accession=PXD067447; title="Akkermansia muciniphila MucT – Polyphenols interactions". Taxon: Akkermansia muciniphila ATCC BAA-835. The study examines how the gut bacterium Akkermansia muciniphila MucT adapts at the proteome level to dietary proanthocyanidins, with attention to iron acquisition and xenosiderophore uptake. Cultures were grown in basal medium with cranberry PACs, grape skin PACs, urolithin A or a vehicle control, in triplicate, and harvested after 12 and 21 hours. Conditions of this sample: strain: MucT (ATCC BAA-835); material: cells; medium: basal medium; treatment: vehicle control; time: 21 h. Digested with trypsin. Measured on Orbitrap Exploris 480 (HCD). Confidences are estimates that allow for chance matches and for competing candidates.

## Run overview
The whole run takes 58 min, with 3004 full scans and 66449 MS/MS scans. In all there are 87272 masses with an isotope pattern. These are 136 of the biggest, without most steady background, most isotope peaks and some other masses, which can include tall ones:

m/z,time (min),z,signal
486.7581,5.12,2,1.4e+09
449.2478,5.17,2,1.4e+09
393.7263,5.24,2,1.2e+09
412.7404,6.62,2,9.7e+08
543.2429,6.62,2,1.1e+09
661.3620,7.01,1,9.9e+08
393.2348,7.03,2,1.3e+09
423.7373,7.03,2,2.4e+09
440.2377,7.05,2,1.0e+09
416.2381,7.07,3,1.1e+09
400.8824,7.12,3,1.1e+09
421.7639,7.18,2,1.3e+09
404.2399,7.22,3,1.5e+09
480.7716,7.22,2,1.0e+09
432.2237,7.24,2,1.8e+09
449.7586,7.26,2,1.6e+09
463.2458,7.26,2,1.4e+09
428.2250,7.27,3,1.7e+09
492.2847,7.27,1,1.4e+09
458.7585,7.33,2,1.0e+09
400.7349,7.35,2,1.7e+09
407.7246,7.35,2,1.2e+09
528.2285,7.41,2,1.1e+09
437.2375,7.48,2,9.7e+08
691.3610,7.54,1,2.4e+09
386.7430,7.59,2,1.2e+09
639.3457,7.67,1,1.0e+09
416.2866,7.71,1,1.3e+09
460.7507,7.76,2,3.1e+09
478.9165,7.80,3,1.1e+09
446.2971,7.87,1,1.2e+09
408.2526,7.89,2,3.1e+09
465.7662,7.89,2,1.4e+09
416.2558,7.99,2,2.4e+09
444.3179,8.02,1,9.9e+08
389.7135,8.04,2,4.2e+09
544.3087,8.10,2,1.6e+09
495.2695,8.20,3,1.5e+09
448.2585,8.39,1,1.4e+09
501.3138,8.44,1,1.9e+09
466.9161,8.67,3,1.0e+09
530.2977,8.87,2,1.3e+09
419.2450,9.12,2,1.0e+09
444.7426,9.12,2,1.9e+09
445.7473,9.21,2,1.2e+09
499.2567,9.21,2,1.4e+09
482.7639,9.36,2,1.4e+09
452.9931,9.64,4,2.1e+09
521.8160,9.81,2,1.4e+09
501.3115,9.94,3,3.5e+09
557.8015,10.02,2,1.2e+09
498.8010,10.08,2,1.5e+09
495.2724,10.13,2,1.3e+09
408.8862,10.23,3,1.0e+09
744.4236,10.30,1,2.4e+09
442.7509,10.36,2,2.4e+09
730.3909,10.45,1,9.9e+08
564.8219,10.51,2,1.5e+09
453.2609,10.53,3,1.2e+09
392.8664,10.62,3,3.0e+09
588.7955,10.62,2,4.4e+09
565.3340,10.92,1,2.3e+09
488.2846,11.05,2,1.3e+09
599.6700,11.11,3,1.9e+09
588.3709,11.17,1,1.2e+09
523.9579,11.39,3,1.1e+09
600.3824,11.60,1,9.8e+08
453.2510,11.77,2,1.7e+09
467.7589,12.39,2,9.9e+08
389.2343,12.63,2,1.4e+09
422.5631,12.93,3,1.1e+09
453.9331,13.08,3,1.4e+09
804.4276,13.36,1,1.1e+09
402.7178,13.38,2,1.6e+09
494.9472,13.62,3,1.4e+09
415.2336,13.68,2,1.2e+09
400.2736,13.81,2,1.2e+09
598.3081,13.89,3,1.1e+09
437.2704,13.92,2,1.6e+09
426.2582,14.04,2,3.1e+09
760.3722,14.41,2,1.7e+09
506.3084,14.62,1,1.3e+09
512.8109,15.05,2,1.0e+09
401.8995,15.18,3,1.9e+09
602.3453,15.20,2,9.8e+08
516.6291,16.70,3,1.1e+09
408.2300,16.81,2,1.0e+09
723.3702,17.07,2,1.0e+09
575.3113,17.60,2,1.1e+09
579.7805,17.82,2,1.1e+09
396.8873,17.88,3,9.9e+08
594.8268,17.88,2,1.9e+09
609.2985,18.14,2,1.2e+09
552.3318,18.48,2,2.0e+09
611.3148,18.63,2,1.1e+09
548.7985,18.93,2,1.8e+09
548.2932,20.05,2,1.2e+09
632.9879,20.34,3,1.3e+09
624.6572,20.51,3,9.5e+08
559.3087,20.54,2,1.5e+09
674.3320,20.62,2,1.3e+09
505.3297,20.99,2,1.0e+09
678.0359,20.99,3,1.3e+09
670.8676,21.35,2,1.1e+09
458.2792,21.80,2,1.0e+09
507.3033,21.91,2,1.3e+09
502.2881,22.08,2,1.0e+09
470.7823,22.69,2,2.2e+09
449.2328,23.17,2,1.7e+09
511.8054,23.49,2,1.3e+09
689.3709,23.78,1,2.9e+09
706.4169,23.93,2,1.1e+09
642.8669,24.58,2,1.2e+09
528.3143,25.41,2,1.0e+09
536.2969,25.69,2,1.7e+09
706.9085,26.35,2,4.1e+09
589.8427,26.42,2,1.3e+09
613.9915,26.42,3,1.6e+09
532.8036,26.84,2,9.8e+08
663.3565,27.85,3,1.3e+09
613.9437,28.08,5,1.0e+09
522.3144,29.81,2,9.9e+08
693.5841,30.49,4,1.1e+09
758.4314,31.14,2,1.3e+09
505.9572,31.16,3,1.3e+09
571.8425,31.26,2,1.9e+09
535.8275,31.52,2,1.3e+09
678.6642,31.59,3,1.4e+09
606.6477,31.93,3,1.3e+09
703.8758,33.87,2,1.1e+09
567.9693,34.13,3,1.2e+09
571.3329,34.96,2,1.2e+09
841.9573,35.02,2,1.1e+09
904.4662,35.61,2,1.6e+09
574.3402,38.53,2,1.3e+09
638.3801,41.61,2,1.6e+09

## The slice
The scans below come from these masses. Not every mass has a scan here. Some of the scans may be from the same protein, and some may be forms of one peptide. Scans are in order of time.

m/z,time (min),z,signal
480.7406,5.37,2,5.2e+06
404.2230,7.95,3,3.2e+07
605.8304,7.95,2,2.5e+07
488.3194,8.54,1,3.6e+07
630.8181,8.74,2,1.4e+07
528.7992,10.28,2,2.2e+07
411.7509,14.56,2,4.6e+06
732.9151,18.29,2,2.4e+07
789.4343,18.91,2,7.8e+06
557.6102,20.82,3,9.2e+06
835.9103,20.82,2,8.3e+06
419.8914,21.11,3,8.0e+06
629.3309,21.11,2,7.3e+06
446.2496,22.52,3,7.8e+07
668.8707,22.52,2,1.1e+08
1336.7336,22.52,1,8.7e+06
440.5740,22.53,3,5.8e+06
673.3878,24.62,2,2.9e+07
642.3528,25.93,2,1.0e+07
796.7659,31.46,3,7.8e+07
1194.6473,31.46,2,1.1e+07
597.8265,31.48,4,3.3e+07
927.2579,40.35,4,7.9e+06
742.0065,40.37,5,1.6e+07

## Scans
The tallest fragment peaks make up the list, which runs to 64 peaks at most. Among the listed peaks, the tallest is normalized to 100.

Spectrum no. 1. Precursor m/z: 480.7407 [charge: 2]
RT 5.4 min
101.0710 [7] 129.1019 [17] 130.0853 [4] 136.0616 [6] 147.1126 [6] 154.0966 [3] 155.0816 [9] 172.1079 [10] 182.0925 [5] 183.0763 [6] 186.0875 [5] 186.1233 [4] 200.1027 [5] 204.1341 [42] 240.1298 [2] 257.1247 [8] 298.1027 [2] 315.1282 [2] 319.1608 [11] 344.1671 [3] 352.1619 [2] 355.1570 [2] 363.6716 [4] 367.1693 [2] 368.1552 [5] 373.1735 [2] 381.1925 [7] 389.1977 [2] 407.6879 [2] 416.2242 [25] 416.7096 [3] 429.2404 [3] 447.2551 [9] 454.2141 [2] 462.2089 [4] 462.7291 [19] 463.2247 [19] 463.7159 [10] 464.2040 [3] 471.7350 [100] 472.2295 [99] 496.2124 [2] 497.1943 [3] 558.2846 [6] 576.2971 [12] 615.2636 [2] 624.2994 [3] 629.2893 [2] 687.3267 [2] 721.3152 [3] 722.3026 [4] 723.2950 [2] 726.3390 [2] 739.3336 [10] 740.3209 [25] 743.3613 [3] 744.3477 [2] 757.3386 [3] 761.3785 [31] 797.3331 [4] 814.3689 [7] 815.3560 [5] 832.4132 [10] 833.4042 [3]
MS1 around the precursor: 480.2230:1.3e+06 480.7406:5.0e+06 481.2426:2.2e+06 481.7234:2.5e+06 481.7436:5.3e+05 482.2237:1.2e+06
Putative peptide: QAGQEKDGK (99%)
Protein: Uncharacterized protein (Amuc_0919, B2UQL6)
What each peak is: precursor-H2O²⁺ = 471.7350, precursor-NH3²⁺ = 472.2295, y2 = 204.1341, y7 = 761.3785, b7-NH3 = 740.3209, y1-H2O = 129.1019, y5 = 576.2971, y3 = 319.1608, y8 = 832.4132, a2 = 172.1079, b7-H2O = 739.3336, y4 = 447.2551, b3 = 257.1247, a1 = 101.0710, b8 = 814.3689, y7²⁺ = 381.1925, y1 = 147.1126, b2-NH3 = 183.0763, y5-H2O = 558.2846, b2 = 200.1027, b4-NH3 = 368.1552, b2-H2O = 182.0925, GQ internal = 186.0875, y2-H2O = 186.1233, y1-NH3 = 130.0853, y8²⁺ = 416.7096, y7-H2O = 743.3613, y4-H2O = 429.2404, b5-NH3 = 497.1943, y6-NH3²⁺ = 344.1671, b5-H2O = 496.2124, b8²⁺ = 407.6879, y6-NH3 = 687.3267, y7-NH3 = 744.3477, GQE internal = 315.1282, b4-H2O = 367.1693, EKD internal = 373.1735

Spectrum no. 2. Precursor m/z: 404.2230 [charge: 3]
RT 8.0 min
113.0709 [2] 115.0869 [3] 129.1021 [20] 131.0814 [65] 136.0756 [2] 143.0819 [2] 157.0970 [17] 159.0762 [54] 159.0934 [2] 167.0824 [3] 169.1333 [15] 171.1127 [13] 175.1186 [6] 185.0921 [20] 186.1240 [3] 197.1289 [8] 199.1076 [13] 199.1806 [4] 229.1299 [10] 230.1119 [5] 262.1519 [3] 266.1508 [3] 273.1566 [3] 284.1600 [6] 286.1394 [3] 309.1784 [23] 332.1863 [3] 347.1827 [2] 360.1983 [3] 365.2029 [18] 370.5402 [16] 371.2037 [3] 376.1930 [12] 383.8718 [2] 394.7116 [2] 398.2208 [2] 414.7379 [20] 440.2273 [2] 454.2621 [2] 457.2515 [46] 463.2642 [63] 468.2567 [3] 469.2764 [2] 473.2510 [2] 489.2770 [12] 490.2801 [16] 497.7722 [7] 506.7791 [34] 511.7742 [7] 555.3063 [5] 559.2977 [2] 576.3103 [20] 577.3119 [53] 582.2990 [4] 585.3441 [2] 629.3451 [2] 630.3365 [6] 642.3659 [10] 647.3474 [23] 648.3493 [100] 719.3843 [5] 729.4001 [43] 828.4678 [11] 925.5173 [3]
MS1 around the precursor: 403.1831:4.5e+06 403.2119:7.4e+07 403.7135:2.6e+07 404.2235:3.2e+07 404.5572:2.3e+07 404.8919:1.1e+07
Putative peptide: TPSPVSGKPNAR (99%)
Protein: Uncharacterized protein (Amuc_0919, B2UQL6)
What each peak is: y9²⁺ = 463.2642, y4 = 457.2515, y7 = 729.4001, y10²⁺ = 506.7791, y9³⁺ = 309.1784, y8²⁺ = 414.7379, y7²⁺ = 365.2029, y11³⁺ = 370.5402, a2 = 171.1127, b2 = 199.1076, y8 = 828.4678, y4²⁺ = 229.1299, y6 = 642.3659, y10-H2O²⁺ = 497.7722, y1 = 175.1186, SPV internal = 284.1600, y11²⁺ = 555.3063, y9 = 925.5173, y3 = 360.1983, SGK internal = 273.1566, SPV-H2O internal = 266.1508, b3 = 286.1394, PVSGK internal = 469.2764, y9-H2O²⁺ = 454.2621, y4-NH3 = 440.2273, y5 = 585.3441, precursor-H2O³⁺ = 398.2208

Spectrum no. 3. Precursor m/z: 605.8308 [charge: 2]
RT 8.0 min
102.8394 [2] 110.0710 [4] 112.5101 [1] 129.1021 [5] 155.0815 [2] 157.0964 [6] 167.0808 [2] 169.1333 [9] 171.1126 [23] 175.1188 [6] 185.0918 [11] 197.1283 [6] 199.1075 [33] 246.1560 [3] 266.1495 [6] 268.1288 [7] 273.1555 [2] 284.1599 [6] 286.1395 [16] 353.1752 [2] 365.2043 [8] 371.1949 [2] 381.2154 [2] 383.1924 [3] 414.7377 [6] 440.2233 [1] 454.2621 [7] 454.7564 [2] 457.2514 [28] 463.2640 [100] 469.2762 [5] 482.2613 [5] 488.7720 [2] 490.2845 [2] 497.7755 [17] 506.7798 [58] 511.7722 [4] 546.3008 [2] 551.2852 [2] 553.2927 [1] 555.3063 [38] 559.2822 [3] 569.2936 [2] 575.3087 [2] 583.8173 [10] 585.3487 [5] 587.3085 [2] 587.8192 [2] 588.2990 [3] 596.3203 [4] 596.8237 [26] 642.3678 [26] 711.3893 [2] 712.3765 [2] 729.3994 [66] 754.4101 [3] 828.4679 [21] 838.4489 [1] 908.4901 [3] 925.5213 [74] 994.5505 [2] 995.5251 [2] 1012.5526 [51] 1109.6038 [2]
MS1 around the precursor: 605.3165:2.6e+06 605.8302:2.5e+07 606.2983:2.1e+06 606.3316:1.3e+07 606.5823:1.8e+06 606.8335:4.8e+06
The same neutral mass as scan 2, in a different charge state and at about the same time. Shared peaks include scan 2's y7, y7²⁺, y8, y8²⁺, y9, y9²⁺, y10²⁺ and y11²⁺.
Putative peptide: TPSPVSGKPNAR (99%)
Protein: Uncharacterized protein (Amuc_0919, B2UQL6)
What each peak is: y9²⁺ = 463.2640, y9 = 925.5213, y7 = 729.3994, y10²⁺ = 506.7798, y10 = 1012.5526, y11²⁺ = 555.3063, b2 = 199.1075, y4 = 457.2514, y6 = 642.3678, precursor-H2O²⁺ = 596.8237, a2 = 171.1126, y8 = 828.4679, y10-H2O²⁺ = 497.7755, b3 = 286.1395, PS internal = 185.0918, PV-CO internal = 169.1333, y7²⁺ = 365.2043, y9-H2O²⁺ = 454.2621, b3-H2O = 268.1288, SPV internal = 284.1599, PS-CO internal = 157.0964, y1 = 175.1188, PV internal = 197.1283, y8²⁺ = 414.7377, SPV-H2O internal = 266.1495, b5 = 482.2613, y5 = 585.3487, PVSGK internal = 469.2762, b8 = 754.4101, b4 = 383.1924, y9-NH3 = 908.4901, y2 = 246.1560, y11-H2O²⁺ = 546.3008, b6 = 569.2936, y11 = 1109.6038, PSPV internal = 381.2154, y10-H2O = 994.5505, SGK internal = 273.1555, SPVS internal = 371.1949, y7-NH3 = 712.3765, b6-H2O = 551.2852, y7-H2O = 711.3893, PS-H2O internal = 167.0808, y10-NH3 = 995.5251, y4-NH3 = 440.2233

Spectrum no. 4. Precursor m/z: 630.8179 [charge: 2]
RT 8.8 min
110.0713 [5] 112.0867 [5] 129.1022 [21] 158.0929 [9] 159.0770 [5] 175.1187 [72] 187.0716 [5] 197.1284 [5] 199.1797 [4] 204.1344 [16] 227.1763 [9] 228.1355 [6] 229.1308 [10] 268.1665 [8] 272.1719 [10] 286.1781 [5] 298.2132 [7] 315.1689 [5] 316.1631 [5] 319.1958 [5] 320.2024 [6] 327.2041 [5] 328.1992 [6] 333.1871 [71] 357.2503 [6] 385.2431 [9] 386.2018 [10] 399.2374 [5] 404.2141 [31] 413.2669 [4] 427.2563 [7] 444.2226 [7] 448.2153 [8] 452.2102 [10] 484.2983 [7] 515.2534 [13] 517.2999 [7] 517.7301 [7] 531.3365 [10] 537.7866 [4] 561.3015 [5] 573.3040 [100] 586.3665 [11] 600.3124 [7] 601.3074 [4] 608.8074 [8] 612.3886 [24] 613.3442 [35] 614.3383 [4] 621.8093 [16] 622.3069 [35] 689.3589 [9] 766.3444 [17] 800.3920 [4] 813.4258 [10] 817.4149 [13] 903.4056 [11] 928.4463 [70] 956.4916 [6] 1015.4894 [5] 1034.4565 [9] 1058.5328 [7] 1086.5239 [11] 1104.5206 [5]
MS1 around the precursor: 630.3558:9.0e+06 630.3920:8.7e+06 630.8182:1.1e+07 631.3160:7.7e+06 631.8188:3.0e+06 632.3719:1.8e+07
Putative peptide: DATRQQLDSAR (99%)
Protein: Uncharacterized protein (Amuc_0919, B2UQL6)
What each peak is: y10²⁺ = 573.3040, y1 = 175.1187, y3 = 333.1871, b8 = 928.4463, precursor-NH3²⁺ = 622.3069, precursor-H2O²⁺ = 621.8093, y7 = 817.4149, b10 = 1086.5239, y2-NH3 = 229.1308, b7 = 813.4258, y6 = 689.3589, y1-NH3 = 158.0929, y4 = 448.2153, b4 = 444.2226, y8-NH3 = 956.4916, immonium R-NH3 = 112.0867, a2 = 159.0770, b2 = 187.0716, y5 = 561.3015, y3-NH3 = 316.1631, b9 = 1015.4894, y9²⁺ = 537.7866, y7-NH3 = 800.3920

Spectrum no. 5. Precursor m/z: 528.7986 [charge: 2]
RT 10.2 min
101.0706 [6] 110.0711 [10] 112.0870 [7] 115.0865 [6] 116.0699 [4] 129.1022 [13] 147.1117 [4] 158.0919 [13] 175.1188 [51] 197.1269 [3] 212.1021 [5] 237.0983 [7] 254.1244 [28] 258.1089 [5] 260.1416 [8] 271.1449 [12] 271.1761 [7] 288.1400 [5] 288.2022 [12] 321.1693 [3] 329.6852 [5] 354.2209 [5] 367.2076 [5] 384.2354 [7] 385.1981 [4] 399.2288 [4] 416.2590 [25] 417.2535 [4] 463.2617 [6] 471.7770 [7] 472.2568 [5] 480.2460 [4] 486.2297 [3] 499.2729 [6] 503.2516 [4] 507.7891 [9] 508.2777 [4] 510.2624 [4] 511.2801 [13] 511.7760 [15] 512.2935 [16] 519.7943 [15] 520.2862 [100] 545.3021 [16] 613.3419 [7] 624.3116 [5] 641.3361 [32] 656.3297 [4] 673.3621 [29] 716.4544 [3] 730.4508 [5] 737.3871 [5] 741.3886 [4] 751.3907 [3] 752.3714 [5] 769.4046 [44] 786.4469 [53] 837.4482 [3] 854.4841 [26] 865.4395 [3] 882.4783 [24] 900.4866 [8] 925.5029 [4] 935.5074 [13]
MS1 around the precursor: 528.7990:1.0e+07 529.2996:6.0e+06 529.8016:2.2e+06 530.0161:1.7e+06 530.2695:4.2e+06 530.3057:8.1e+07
Putative peptide: NRLQEQIR (99%)
Protein: Uncharacterized protein (Amuc_0919, B2UQL6)
What each peak is: precursor-NH3²⁺ = 520.2862, y6 = 786.4469, y1 = 175.1188, b5 = 641.3361, y5 = 673.3621, b2-NH3 = 254.1244, a7 = 854.4841, y3 = 416.2590, b7 = 882.4783, b4 = 512.2935, y4 = 545.3021, precursor-H2O²⁺ = 519.7943, y1-NH3 = 158.0919, y2 = 288.2022, a5 = 613.3419, y2-NH3 = 271.1761, immonium R-NH3 = 112.0870, b3 = 384.2354, y7²⁺ = 471.7770, y7-NH3²⁺ = 463.2617, immonium Q = 101.0706, QE internal = 258.1089, b6-NH3 = 752.3714, b3-NH3 = 367.2076, b5-NH3 = 624.3116, b6²⁺ = 385.1981, y5-NH3 = 656.3297, b6-H2O = 751.3907, b5²⁺ = 321.1693

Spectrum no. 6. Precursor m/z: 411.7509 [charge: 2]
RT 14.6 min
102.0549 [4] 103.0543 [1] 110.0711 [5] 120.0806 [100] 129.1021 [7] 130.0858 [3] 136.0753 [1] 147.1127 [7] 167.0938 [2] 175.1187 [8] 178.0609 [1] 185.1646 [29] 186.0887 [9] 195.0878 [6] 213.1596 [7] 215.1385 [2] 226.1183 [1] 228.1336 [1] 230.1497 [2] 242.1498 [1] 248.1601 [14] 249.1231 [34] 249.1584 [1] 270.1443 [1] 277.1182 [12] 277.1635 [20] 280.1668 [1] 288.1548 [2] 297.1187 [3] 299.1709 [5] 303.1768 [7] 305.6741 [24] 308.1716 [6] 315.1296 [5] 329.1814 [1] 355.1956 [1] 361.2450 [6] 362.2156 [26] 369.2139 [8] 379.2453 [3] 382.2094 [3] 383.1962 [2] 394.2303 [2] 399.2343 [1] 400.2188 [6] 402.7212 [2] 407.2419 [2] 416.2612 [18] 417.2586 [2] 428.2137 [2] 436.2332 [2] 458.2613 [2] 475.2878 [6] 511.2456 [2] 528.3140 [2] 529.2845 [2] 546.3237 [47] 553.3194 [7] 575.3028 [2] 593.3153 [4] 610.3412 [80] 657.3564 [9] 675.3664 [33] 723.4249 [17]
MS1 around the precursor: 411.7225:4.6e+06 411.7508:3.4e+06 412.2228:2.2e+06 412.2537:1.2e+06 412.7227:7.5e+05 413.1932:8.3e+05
Putative peptide: VLGHLQR (60%); or VLHGLQR (15%)
Two adjacent residues could be the other way round.
What each peak is (top candidate): y5 = 610.3412, a2 = 185.1646, y6²⁺ = 362.2156, y5²⁺ = 305.6741, y4²⁺ = 277.1635, y3 = 416.2612, y6 = 723.4249, y1 = 175.1187, y4 = 553.3194, y2 = 303.1768, b2 = 213.1596, GH internal = 195.0878, LGH internal = 308.1716, immonium H = 110.0711, y5-NH3 = 593.3153, a4 = 379.2453, b4 = 407.2419, GH-CO internal = 167.0938, GHLQ internal = 436.2332, LQ internal = 242.1498, y3-NH3 = 399.2343
Further peaks fit a co-eluting peptide: FEANLTK/2 at m/z 411.72, with y1 = 147.1127, y2 = 248.1601, b2 = 277.1182, y3 = 361.2450, y4 = 475.2878, y5 = 546.3237, y6 = 675.3664

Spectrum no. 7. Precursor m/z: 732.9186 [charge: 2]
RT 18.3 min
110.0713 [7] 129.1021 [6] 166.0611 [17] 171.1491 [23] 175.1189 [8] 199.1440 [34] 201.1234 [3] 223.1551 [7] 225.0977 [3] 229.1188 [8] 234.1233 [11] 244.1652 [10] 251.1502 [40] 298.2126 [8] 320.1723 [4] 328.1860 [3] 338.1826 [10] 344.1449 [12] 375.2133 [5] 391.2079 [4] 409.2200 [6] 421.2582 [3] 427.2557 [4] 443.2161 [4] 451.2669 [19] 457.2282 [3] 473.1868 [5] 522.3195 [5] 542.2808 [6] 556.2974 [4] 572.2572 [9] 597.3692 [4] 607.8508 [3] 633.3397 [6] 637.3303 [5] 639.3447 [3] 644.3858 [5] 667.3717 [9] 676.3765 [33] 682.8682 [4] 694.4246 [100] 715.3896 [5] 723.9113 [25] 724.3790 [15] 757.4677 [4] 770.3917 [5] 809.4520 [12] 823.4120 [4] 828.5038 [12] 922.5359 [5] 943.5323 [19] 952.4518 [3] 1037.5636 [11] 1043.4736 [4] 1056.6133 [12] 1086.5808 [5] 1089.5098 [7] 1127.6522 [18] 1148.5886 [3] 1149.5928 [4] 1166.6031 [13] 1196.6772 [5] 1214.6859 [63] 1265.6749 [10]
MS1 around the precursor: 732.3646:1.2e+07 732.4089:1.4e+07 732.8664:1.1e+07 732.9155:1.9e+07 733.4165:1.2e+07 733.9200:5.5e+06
Putative peptide: IHSAIDALNAGVRK (99%)
Protein: Acetylglutamate kinase (argB, B2URE3)
What each peak is: y12 = 1214.6859, b2 = 251.1502, y13²⁺ = 676.3765, precursor-H2O²⁺ = 723.9113, y9 = 943.5323, y11 = 1127.6522, y8 = 828.5038, y10 = 1056.6133, b3 = 338.1826, y13-H2O²⁺ = 667.3717, ID internal = 229.1188, immonium H = 110.0713, a2 = 223.1551, b4 = 409.2200, y1-H2O = 129.1021, y12-H2O = 1196.6772, y6 = 644.3858, b6 = 637.3303, y7 = 757.4677, b4-H2O = 391.2079, b3-H2O = 320.1723, ID-CO internal = 201.1234, HS internal = 225.0977, y12²⁺ = 607.8508
Further peaks fit a co-eluting peptide: FARHEAMAEFVR/2 at m/z 732.36, with y1 = 175.1189, b3 = 375.2133, y3 = 421.2582, y7 = 823.4120, y8 = 952.4518, b9 = 1043.4736, y9 = 1089.5098

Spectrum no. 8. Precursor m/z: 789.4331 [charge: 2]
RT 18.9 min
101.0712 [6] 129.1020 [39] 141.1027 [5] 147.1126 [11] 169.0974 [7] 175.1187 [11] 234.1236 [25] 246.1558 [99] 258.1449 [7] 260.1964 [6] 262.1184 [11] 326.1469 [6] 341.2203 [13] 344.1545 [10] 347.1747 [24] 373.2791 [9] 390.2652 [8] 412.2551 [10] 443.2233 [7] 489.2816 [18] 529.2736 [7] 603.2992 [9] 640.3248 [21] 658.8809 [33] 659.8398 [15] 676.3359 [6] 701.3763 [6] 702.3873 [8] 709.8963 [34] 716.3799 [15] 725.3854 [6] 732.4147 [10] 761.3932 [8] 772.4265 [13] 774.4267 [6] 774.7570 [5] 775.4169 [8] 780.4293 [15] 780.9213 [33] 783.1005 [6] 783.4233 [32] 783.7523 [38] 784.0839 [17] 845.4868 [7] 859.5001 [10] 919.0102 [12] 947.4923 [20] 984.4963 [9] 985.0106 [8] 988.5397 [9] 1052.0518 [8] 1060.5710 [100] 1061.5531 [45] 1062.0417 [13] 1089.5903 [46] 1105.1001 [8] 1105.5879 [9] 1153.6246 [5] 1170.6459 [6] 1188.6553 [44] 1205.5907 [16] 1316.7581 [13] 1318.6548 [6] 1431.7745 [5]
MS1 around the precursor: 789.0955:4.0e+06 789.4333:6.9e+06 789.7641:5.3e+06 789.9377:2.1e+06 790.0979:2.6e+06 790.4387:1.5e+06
Putative peptide: NFKVTENRTDLLK (99%)
Protein: Uncharacterized protein (Amuc_0919, B2UQL6)
What each peak is: y9 = 1089.5903, y10 = 1188.6553, y1-H2O = 129.1020, precursor-NH3²⁺ = 780.9213, y11²⁺ = 658.8809, a2 = 234.1236, b4 = 489.2816, b10 = 1205.5907, b11²⁺ = 659.8398, b12²⁺ = 716.3799, precursor-H2O²⁺ = 780.4293, y11 = 1316.7581, b2 = 262.1184, y1 = 147.1126, y12²⁺ = 732.4147, y7 = 859.5001, y8 = 988.5397, y3 = 373.2791, b10²⁺ = 603.2992, y10-H2O = 1170.6459, y2 = 260.1964

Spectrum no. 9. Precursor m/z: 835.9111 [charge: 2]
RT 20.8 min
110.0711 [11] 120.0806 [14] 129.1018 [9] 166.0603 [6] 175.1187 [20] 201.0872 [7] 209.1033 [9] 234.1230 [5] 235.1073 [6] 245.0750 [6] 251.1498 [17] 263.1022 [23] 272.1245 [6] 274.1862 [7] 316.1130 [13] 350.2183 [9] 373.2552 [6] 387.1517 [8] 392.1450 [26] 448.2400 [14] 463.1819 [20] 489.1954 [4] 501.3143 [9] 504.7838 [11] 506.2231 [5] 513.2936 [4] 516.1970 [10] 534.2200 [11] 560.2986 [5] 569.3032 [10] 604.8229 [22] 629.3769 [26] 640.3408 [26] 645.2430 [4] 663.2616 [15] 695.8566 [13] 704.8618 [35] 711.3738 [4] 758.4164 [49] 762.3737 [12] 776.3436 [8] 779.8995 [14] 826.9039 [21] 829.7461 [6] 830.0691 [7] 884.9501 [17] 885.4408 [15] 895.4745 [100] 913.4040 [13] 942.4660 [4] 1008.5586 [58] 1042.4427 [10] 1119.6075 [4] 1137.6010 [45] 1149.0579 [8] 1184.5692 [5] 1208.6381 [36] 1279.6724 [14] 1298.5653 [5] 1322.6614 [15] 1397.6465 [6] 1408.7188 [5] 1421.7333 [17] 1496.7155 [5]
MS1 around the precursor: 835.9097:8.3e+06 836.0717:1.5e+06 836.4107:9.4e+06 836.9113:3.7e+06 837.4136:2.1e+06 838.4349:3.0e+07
Putative peptide: FDEAAELHEQQVVR (99%)
Protein: Uncharacterized protein (Amuc_0919, B2UQL6)
What each peak is: y7 = 895.4745, y8 = 1008.5586, y6 = 758.4164, y9 = 1137.6010, y10 = 1208.6381, y12²⁺ = 704.8618, y11²⁺ = 640.3408, b3 = 392.1450, y5 = 629.3769, b2 = 263.1022, y10²⁺ = 604.8229, precursor-H2O²⁺ = 826.9039, y1 = 175.1187, b4 = 463.1819, LH internal = 251.1498, b6 = 663.2616, y7²⁺ = 448.2400, y11 = 1279.6724, immonium F = 120.0806, y12-H2O²⁺ = 695.8566, b8 = 913.4040, DEA internal = 316.1130, y13²⁺ = 762.3737, immonium H = 110.0711, y8²⁺ = 504.7838, b5 = 534.2200, y9²⁺ = 569.3032, b9 = 1042.4427, y4 = 501.3143, DEAA internal = 387.1517, b7 = 776.3436, y2 = 274.1862, EA internal = 201.0872, a2 = 235.1073, y3 = 373.2552, DE internal = 245.0750, EAA internal = 272.1245, y12 = 1408.7188, b11 = 1298.5653, y9-H2O²⁺ = 560.2986, a5 = 506.2231

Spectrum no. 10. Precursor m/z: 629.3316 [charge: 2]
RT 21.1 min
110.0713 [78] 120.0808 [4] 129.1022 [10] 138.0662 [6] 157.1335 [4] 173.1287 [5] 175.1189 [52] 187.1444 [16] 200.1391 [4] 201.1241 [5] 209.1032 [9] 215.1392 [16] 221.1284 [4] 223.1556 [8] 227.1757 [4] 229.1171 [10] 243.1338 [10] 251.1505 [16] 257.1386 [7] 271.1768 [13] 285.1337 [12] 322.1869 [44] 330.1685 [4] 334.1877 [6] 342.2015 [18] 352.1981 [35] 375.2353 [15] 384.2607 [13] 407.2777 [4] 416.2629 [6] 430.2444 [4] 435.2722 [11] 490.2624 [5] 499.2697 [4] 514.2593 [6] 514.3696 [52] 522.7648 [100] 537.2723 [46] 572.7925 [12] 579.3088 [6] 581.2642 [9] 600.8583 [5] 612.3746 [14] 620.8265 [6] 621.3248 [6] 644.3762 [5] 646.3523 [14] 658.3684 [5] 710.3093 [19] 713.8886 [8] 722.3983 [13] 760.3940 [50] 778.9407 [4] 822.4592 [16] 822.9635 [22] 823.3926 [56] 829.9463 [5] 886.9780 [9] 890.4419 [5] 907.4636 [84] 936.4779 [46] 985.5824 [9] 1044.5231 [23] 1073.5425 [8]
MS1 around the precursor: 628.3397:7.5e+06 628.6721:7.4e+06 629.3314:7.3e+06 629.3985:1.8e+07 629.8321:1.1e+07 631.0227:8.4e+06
Putative peptide: IAHLLEQYDR (99%)
Protein: Uncharacterized protein (Amuc_0919, B2UQL6)
What each peak is: immonium H = 110.0713, y6 = 823.3926, y1 = 175.1189, y8²⁺ = 537.2723, y7 = 936.4779, b3 = 322.1869, y5 = 710.3093, y9²⁺ = 572.7925, b4 = 435.2722, y4 = 581.2642, y8 = 1073.5425, a2 = 157.1335, a4 = 407.2777

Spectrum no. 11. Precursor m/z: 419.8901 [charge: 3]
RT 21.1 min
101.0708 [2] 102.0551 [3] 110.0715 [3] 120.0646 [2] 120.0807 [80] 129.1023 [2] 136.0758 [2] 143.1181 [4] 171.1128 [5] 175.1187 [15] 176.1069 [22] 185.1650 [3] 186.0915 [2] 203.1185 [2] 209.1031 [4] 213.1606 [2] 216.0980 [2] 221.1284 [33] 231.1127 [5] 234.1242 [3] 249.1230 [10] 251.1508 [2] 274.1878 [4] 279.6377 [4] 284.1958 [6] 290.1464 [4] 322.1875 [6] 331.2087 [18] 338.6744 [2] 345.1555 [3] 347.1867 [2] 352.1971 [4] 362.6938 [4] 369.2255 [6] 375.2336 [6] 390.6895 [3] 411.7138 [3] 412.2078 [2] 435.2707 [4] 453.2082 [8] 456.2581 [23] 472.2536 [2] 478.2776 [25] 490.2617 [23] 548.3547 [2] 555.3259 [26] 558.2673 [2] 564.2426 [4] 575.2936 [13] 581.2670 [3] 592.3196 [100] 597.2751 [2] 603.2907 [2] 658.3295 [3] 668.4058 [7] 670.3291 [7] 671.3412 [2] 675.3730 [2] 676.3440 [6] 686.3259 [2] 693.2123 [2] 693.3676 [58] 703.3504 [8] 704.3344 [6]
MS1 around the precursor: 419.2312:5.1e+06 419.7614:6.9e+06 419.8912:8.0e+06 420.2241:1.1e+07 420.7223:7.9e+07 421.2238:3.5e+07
The same neutral mass as scan 10, at another charge and at about the same time. Recurring here: scan 10's b3, b4, y1 and y4.
Putative peptide: IAHLLEQYDR (90%)
Protein: Uncharacterized protein (Amuc_0919, B2UQL6)
What each peak is: y1 = 175.1187, y3 = 453.2082, b3 = 322.1875, b4 = 435.2707, y4-NH3 = 564.2426, y2 = 290.1464, immonium H = 110.0715, immonium E = 102.0551, y4 = 581.2670, immonium Q = 101.0708, immonium Y = 136.0758, b5 = 548.3547
Further peaks fit a co-eluting peptide: GLIVSPPR/2 at m/z 419.76, with b2 = 171.1128, b3 = 284.1958, y3 = 369.2255, y4 = 456.2581, y5 = 555.3259, y6 = 668.4058

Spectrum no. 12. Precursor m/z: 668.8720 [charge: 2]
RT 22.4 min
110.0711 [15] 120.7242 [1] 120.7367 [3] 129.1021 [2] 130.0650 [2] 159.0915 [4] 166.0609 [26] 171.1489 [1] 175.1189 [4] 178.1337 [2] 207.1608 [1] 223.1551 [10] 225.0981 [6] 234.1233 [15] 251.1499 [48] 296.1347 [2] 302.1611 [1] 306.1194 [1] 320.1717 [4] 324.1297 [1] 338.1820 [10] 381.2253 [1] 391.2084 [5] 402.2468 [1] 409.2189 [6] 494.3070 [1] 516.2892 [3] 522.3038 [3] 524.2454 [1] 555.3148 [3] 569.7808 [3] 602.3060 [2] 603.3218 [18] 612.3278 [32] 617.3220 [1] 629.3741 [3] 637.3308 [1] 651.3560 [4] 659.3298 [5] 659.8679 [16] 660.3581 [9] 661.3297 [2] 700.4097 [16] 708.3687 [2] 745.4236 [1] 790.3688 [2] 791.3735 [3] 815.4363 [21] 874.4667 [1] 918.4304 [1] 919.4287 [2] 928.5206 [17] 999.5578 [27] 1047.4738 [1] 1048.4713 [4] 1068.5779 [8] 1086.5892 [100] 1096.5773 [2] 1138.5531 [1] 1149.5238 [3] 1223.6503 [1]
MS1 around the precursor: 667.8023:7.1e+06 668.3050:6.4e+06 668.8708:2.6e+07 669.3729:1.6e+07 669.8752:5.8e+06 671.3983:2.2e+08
Relative to scan 7, the neutral mass is about 128.09 Da lighter. Shared peaks include scan 7's b2, b3, b4 and b6. Moved by the same mass: that scan's y6 to 516.2892 (y5 here), y7 to 629.3741 (y6 here), y8 to 700.4097 (y7 here), y9 to 815.4363 (y8 here), y10 to 928.5206 (y9 here).
Putative peptide: IHSAIDALNAGVR (99%)
Protein: Acetylglutamate kinase (argB, B2URE3)
What each peak is: y11 = 1086.5892, b2 = 251.1499, y12²⁺ = 612.3278, y10 = 999.5578, y8 = 815.4363, y12-H2O²⁺ = 603.3218, y9 = 928.5206, precursor-H2O²⁺ = 659.8679, y7 = 700.4097, immonium H = 110.0711, a2 = 223.1551, b3 = 338.1820, precursor-NH3²⁺ = 660.3581, y11-H2O = 1068.5779, HS internal = 225.0981, b4 = 409.2189, b4-H2O = 391.2084, b3-H2O = 320.1717, y1 = 175.1189, y6 = 629.3741, b5 = 522.3038, y5 = 516.2892, HSA internal = 296.1347, b7 = 708.3687, b6 = 637.3308, a5 = 494.3070, y12 = 1223.6503, y4 = 402.2468, a4 = 381.2253
Further peaks fit a co-eluting peptide: WTEQMGPQMAR/2 at m/z 667.80, with y5 = 602.3060, y6 = 659.3298, y7 = 790.3688, y8 = 918.4304, y9 = 1047.4738

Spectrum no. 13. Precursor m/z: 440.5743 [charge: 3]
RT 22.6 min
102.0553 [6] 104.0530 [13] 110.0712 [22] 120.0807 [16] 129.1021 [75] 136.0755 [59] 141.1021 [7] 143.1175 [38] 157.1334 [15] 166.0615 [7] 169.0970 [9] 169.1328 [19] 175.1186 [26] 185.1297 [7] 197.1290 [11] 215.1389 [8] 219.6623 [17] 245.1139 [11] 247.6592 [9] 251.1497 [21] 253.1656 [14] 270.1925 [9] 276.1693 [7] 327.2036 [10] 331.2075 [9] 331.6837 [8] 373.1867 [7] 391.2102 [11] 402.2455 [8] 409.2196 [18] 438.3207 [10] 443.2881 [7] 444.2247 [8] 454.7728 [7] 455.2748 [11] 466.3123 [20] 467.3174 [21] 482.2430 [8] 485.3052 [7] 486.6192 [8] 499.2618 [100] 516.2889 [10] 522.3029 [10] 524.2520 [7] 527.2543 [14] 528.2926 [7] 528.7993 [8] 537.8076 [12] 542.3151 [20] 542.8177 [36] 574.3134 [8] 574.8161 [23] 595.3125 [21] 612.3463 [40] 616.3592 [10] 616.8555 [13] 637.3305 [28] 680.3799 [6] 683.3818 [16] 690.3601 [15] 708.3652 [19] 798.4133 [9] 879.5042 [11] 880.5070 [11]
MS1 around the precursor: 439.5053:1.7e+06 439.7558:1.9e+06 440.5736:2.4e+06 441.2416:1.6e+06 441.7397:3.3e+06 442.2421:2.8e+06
Relative to scan 12, this peptide measures about 17.03 Da lighter. The peaks in common include that scan's b2, b4, b5, b6, b7, y1 and y4. Shifted by that mass: that scan's y5 to 499.2618, y6 to 612.3463, y7 to 683.3818, y8 to 798.4133.
Putative peptide: IHSAIDALN(-nh3)AGVR (75%)
Protein: Acetylglutamate kinase (argB, B2URE3), if the peptide is right
What each peak is: y5 = 499.2618, y6 = 612.3463, b6 = 637.3305, y1 = 175.1186, immonium H = 110.0712, b2 = 251.1497, b7 = 708.3652, b4 = 409.2196, y7 = 683.3818, b7-H2O = 690.3601, b4-H2O = 391.2102, b5 = 522.3029, y3 = 331.2075, y8 = 798.4133, y4 = 402.2455

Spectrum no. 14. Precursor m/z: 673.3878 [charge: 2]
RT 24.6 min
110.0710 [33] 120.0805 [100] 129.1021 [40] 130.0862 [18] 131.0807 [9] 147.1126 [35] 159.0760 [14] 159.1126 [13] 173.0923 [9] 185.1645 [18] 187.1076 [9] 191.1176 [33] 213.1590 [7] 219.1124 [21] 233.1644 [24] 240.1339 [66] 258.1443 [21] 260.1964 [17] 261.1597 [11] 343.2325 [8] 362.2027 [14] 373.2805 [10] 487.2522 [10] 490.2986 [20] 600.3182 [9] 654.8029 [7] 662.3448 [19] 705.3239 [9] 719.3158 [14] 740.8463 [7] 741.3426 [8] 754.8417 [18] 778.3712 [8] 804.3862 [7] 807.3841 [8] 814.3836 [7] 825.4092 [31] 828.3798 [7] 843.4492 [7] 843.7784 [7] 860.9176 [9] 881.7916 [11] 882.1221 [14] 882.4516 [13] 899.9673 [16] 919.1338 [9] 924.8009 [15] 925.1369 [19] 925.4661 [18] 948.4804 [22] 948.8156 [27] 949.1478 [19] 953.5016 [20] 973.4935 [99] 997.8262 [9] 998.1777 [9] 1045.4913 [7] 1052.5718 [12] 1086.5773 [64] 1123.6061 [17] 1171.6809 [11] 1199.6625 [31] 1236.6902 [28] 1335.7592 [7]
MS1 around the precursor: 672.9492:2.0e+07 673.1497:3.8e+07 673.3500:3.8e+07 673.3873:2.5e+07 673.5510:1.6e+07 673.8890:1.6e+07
Putative peptide: SVTRTEALDLIK (90%)
Protein: Acetylglutamate kinase (argB, B2URE3)
What each peak is: b9 = 973.4935, b10 = 1086.5773, y1-H2O = 129.1021, y1 = 147.1126, b11 = 1199.6625, y1-NH3 = 130.0862, y2 = 260.1964, a2 = 159.1126, b9²⁺ = 487.2522, y3 = 373.2805, b2 = 187.1076
Further peaks fit a co-eluting peptide: ASVIFAEDTSRLNGTPDNHVLAVKYGDKGASK/5 at m/z 672.95, with b2 = 159.0760, b3 = 258.1443, y4 = 362.2027, y5 = 490.2986, y7 = 662.3448, y8 = 825.4092, y9 = 953.5016, y10 = 1052.5718, y11 = 1123.6061, y12 = 1236.6902, y13 = 1335.7592

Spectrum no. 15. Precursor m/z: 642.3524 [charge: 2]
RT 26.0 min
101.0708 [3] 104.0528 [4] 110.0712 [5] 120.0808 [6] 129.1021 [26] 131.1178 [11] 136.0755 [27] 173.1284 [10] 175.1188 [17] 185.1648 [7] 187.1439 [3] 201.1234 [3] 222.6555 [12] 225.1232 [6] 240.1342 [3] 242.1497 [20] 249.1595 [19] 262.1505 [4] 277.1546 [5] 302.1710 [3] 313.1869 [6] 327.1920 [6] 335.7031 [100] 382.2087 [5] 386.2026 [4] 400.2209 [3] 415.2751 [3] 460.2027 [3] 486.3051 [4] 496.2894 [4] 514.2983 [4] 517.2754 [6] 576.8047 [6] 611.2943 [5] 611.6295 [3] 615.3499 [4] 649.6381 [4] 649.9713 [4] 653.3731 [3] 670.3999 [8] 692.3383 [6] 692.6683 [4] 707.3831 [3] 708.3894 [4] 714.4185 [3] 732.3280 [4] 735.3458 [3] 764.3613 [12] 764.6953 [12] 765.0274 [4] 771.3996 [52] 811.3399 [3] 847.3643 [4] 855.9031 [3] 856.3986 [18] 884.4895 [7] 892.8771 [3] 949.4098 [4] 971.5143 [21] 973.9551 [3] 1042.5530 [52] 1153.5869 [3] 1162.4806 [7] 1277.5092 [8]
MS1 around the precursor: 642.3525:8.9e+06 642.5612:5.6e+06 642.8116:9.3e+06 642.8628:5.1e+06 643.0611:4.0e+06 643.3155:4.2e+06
Putative peptide: LQASLPQELER (99%)
Protein: Uncharacterized protein (Amuc_0919, B2UQL6)
What each peak is: y6 = 771.3996, y9 = 1042.5530, y8 = 971.5143, b2 = 242.1497, y1 = 175.1188, y7 = 884.4895, b2-NH3 = 225.1232, b3 = 313.1869, y10-H2O²⁺ = 576.8047, b4-H2O = 382.2087, y6²⁺ = 386.2026, y10-NH3 = 1153.5869, immonium Q = 101.0708, b4 = 400.2209
Further peaks fit a co-eluting peptide: SITLPDKVTVKVNGSSVQVEGPKGK/4 at m/z 642.62, with b2 = 201.1234, b3 = 302.1710, y5 = 486.3051, y6 = 615.3499, y7 = 714.4185

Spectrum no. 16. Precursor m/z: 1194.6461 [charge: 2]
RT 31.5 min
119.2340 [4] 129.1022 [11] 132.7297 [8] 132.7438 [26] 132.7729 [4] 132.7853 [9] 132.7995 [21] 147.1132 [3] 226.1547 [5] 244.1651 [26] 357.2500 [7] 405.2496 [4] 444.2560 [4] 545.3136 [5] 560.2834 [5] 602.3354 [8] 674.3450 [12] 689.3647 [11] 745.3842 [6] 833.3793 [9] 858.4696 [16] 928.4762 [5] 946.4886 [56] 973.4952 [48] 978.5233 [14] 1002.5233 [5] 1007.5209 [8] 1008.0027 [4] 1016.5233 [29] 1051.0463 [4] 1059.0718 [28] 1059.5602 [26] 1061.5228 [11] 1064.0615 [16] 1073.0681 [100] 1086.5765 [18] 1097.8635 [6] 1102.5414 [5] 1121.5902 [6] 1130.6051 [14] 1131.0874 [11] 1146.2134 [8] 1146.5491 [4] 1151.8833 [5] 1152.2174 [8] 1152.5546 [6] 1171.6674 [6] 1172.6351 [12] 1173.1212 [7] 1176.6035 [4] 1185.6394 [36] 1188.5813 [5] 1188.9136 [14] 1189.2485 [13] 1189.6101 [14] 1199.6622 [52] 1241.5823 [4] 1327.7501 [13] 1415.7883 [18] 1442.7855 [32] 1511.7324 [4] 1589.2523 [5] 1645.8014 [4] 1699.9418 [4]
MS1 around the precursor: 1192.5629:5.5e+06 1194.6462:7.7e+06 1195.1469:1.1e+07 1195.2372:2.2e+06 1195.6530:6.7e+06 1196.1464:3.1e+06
Compared with scan 14, this peptide measures about 1042.52 Da heavier. Recurring here: that scan's b9, b10, b11 and y1. Moved by the same mass: that scan's y3 to 1415.7883 (y14 here).
Putative peptide: SVTRTEALDLIKDGTVSGGMIPK (99%)
Protein: Acetylglutamate kinase (argB, B2URE3)
What each peak is: b21²⁺ = 1073.0681, y10 = 946.4886, b11 = 1199.6622, b9 = 973.4952, precursor-H2O²⁺ = 1185.6394, b13 = 1442.7855, b20²⁺ = 1016.5233, y2 = 244.1651, y14 = 1415.7883, b10 = 1086.5765, b8 = 858.4696, b21-H2O²⁺ = 1064.0615, y12 = 1189.6101, b12 = 1327.7501, b6 = 674.3450, y7 = 689.3647, y11 = 1061.5228, y1-H2O = 129.1022, b20-H2O²⁺ = 1007.5209, y6 = 602.3354, y3 = 357.2500, a11 = 1171.6674, b7 = 745.3842, b22²⁺ = 1121.5902, y2-H2O = 226.1547, b20-NH3²⁺ = 1008.0027, b4 = 444.2560, b16 = 1699.9418, y1 = 147.1132

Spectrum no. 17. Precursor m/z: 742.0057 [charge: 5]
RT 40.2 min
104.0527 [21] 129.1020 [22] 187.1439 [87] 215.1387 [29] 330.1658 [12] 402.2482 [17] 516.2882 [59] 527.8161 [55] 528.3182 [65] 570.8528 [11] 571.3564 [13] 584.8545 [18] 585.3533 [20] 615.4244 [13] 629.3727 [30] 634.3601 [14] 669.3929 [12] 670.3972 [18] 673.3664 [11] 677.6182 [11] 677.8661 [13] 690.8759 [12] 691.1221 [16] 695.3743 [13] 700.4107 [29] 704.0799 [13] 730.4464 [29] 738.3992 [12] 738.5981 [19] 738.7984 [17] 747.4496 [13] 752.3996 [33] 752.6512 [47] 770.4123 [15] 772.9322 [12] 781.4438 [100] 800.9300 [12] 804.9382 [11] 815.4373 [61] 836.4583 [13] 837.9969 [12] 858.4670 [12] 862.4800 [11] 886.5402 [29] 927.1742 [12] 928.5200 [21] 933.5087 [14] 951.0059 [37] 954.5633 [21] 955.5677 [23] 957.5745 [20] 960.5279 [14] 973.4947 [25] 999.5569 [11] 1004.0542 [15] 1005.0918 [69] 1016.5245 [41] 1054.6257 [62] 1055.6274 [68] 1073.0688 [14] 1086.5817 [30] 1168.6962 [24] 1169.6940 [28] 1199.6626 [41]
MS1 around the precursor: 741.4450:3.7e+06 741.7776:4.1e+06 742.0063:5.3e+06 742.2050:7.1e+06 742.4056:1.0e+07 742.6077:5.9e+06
Compared with scan 16, this peptide measures about 1317.71 Da heavier. The peaks in common include scan 16's b8, b9, b10, b11, b20²⁺ and b21²⁺.
Putative peptide: SVTRTEALDLIKDGTVSGGMIPKIHSAIDALNAGVR (90%)
Protein: Acetylglutamate kinase (argB, B2URE3)
What each peak is: y15²⁺ = 781.4438, y8 = 815.4373, y5 = 516.2882, b11 = 1199.6626, b20²⁺ = 1016.5245, b19²⁺ = 951.0059, b10 = 1086.5817, y6 = 629.3727, y7 = 700.4107, b9 = 973.4947, y9 = 928.5200, immonium M = 104.0527, precursor-NH3⁵⁺ = 738.5981, precursor-NH3⁵⁺ isotope = 738.7984, y4 = 402.2482, b21²⁺ = 1073.0688, y19²⁺ = 960.5279, y25³⁺ = 836.4583, b8 = 858.4670, y15-NH3²⁺ = 772.9322, b15²⁺ = 800.9300, precursor-H2O⁵⁺ = 738.3992, y10 = 999.5569
Further peaks fit a co-eluting peptide: TIDELKKLNLPAGVDITIRI/3 at m/z 741.44, with b2 = 215.1387, b3 = 330.1658, y6 = 730.4464, y8 = 886.5402, y9 = 957.5745, y10 = 1054.6257, b10 = 1168.6962

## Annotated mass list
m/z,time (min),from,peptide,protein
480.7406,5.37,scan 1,QAGQEKDGK,Uncharacterized protein (B2UQL6)
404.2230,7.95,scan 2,TPSPVSGKPNAR,Uncharacterized protein (B2UQL6)
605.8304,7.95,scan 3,TPSPVSGKPNAR,Uncharacterized protein (B2UQL6)
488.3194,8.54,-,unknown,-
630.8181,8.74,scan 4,DATRQQLDSAR,Uncharacterized protein (B2UQL6)
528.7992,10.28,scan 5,NRLQEQIR,Uncharacterized protein (B2UQL6)
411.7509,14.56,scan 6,VLGHLQR (uncertain),-
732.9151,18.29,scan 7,IHSAIDALNAGVRK,argB
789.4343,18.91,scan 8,NFKVTENRTDLLK,Uncharacterized protein (B2UQL6)
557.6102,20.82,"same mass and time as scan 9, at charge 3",FDEAAELHEQQVVR,Uncharacterized protein (B2UQL6)
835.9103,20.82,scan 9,FDEAAELHEQQVVR,Uncharacterized protein (B2UQL6)
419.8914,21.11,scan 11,IAHLLEQYDR,Uncharacterized protein (B2UQL6)
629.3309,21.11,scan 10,IAHLLEQYDR,Uncharacterized protein (B2UQL6)
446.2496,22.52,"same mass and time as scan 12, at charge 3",IHSAIDALNAGVR,argB
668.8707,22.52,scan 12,IHSAIDALNAGVR,argB
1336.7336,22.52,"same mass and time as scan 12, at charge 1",IHSAIDALNAGVR,argB
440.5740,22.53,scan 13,IHSAIDALN(-nh3)AGVR (uncertain),"argB, if the peptide is right"
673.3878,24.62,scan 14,SVTRTEALDLIK,argB
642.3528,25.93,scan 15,LQASLPQELER,Uncharacterized protein (B2UQL6)
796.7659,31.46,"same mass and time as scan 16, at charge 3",SVTRTEALDLIKDGTVSGGMIPK,argB
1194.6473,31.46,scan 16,SVTRTEALDLIKDGTVSGGMIPK,argB
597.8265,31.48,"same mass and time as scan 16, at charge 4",SVTRTEALDLIKDGTVSGGMIPK,argB
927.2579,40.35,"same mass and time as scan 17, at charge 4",SVTRTEALDLIKDGTVSGGMIPKIHSAIDALNAGVR,argB
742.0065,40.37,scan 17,SVTRTEALDLIKDGTVSGGMIPKIHSAIDALNAGVR,argB

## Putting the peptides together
- Scans 1, 2, 3, 4, 5, 8, 9, 10, 11 and 15: 8 peptides of Uncharacterized protein (Amuc_0919, B2UQL6). These scans cover residues 49-62, 84-92, 94-105, 111-120, 133-151 and 174-197 of its 338 residues.
- Scans 7, 12, 14, 16 and 17: 5 peptides of Acetylglutamate kinase (argB, B2URE3). These scans cover residues 230-266 of its 297 residues. Scan 13 may belong here too.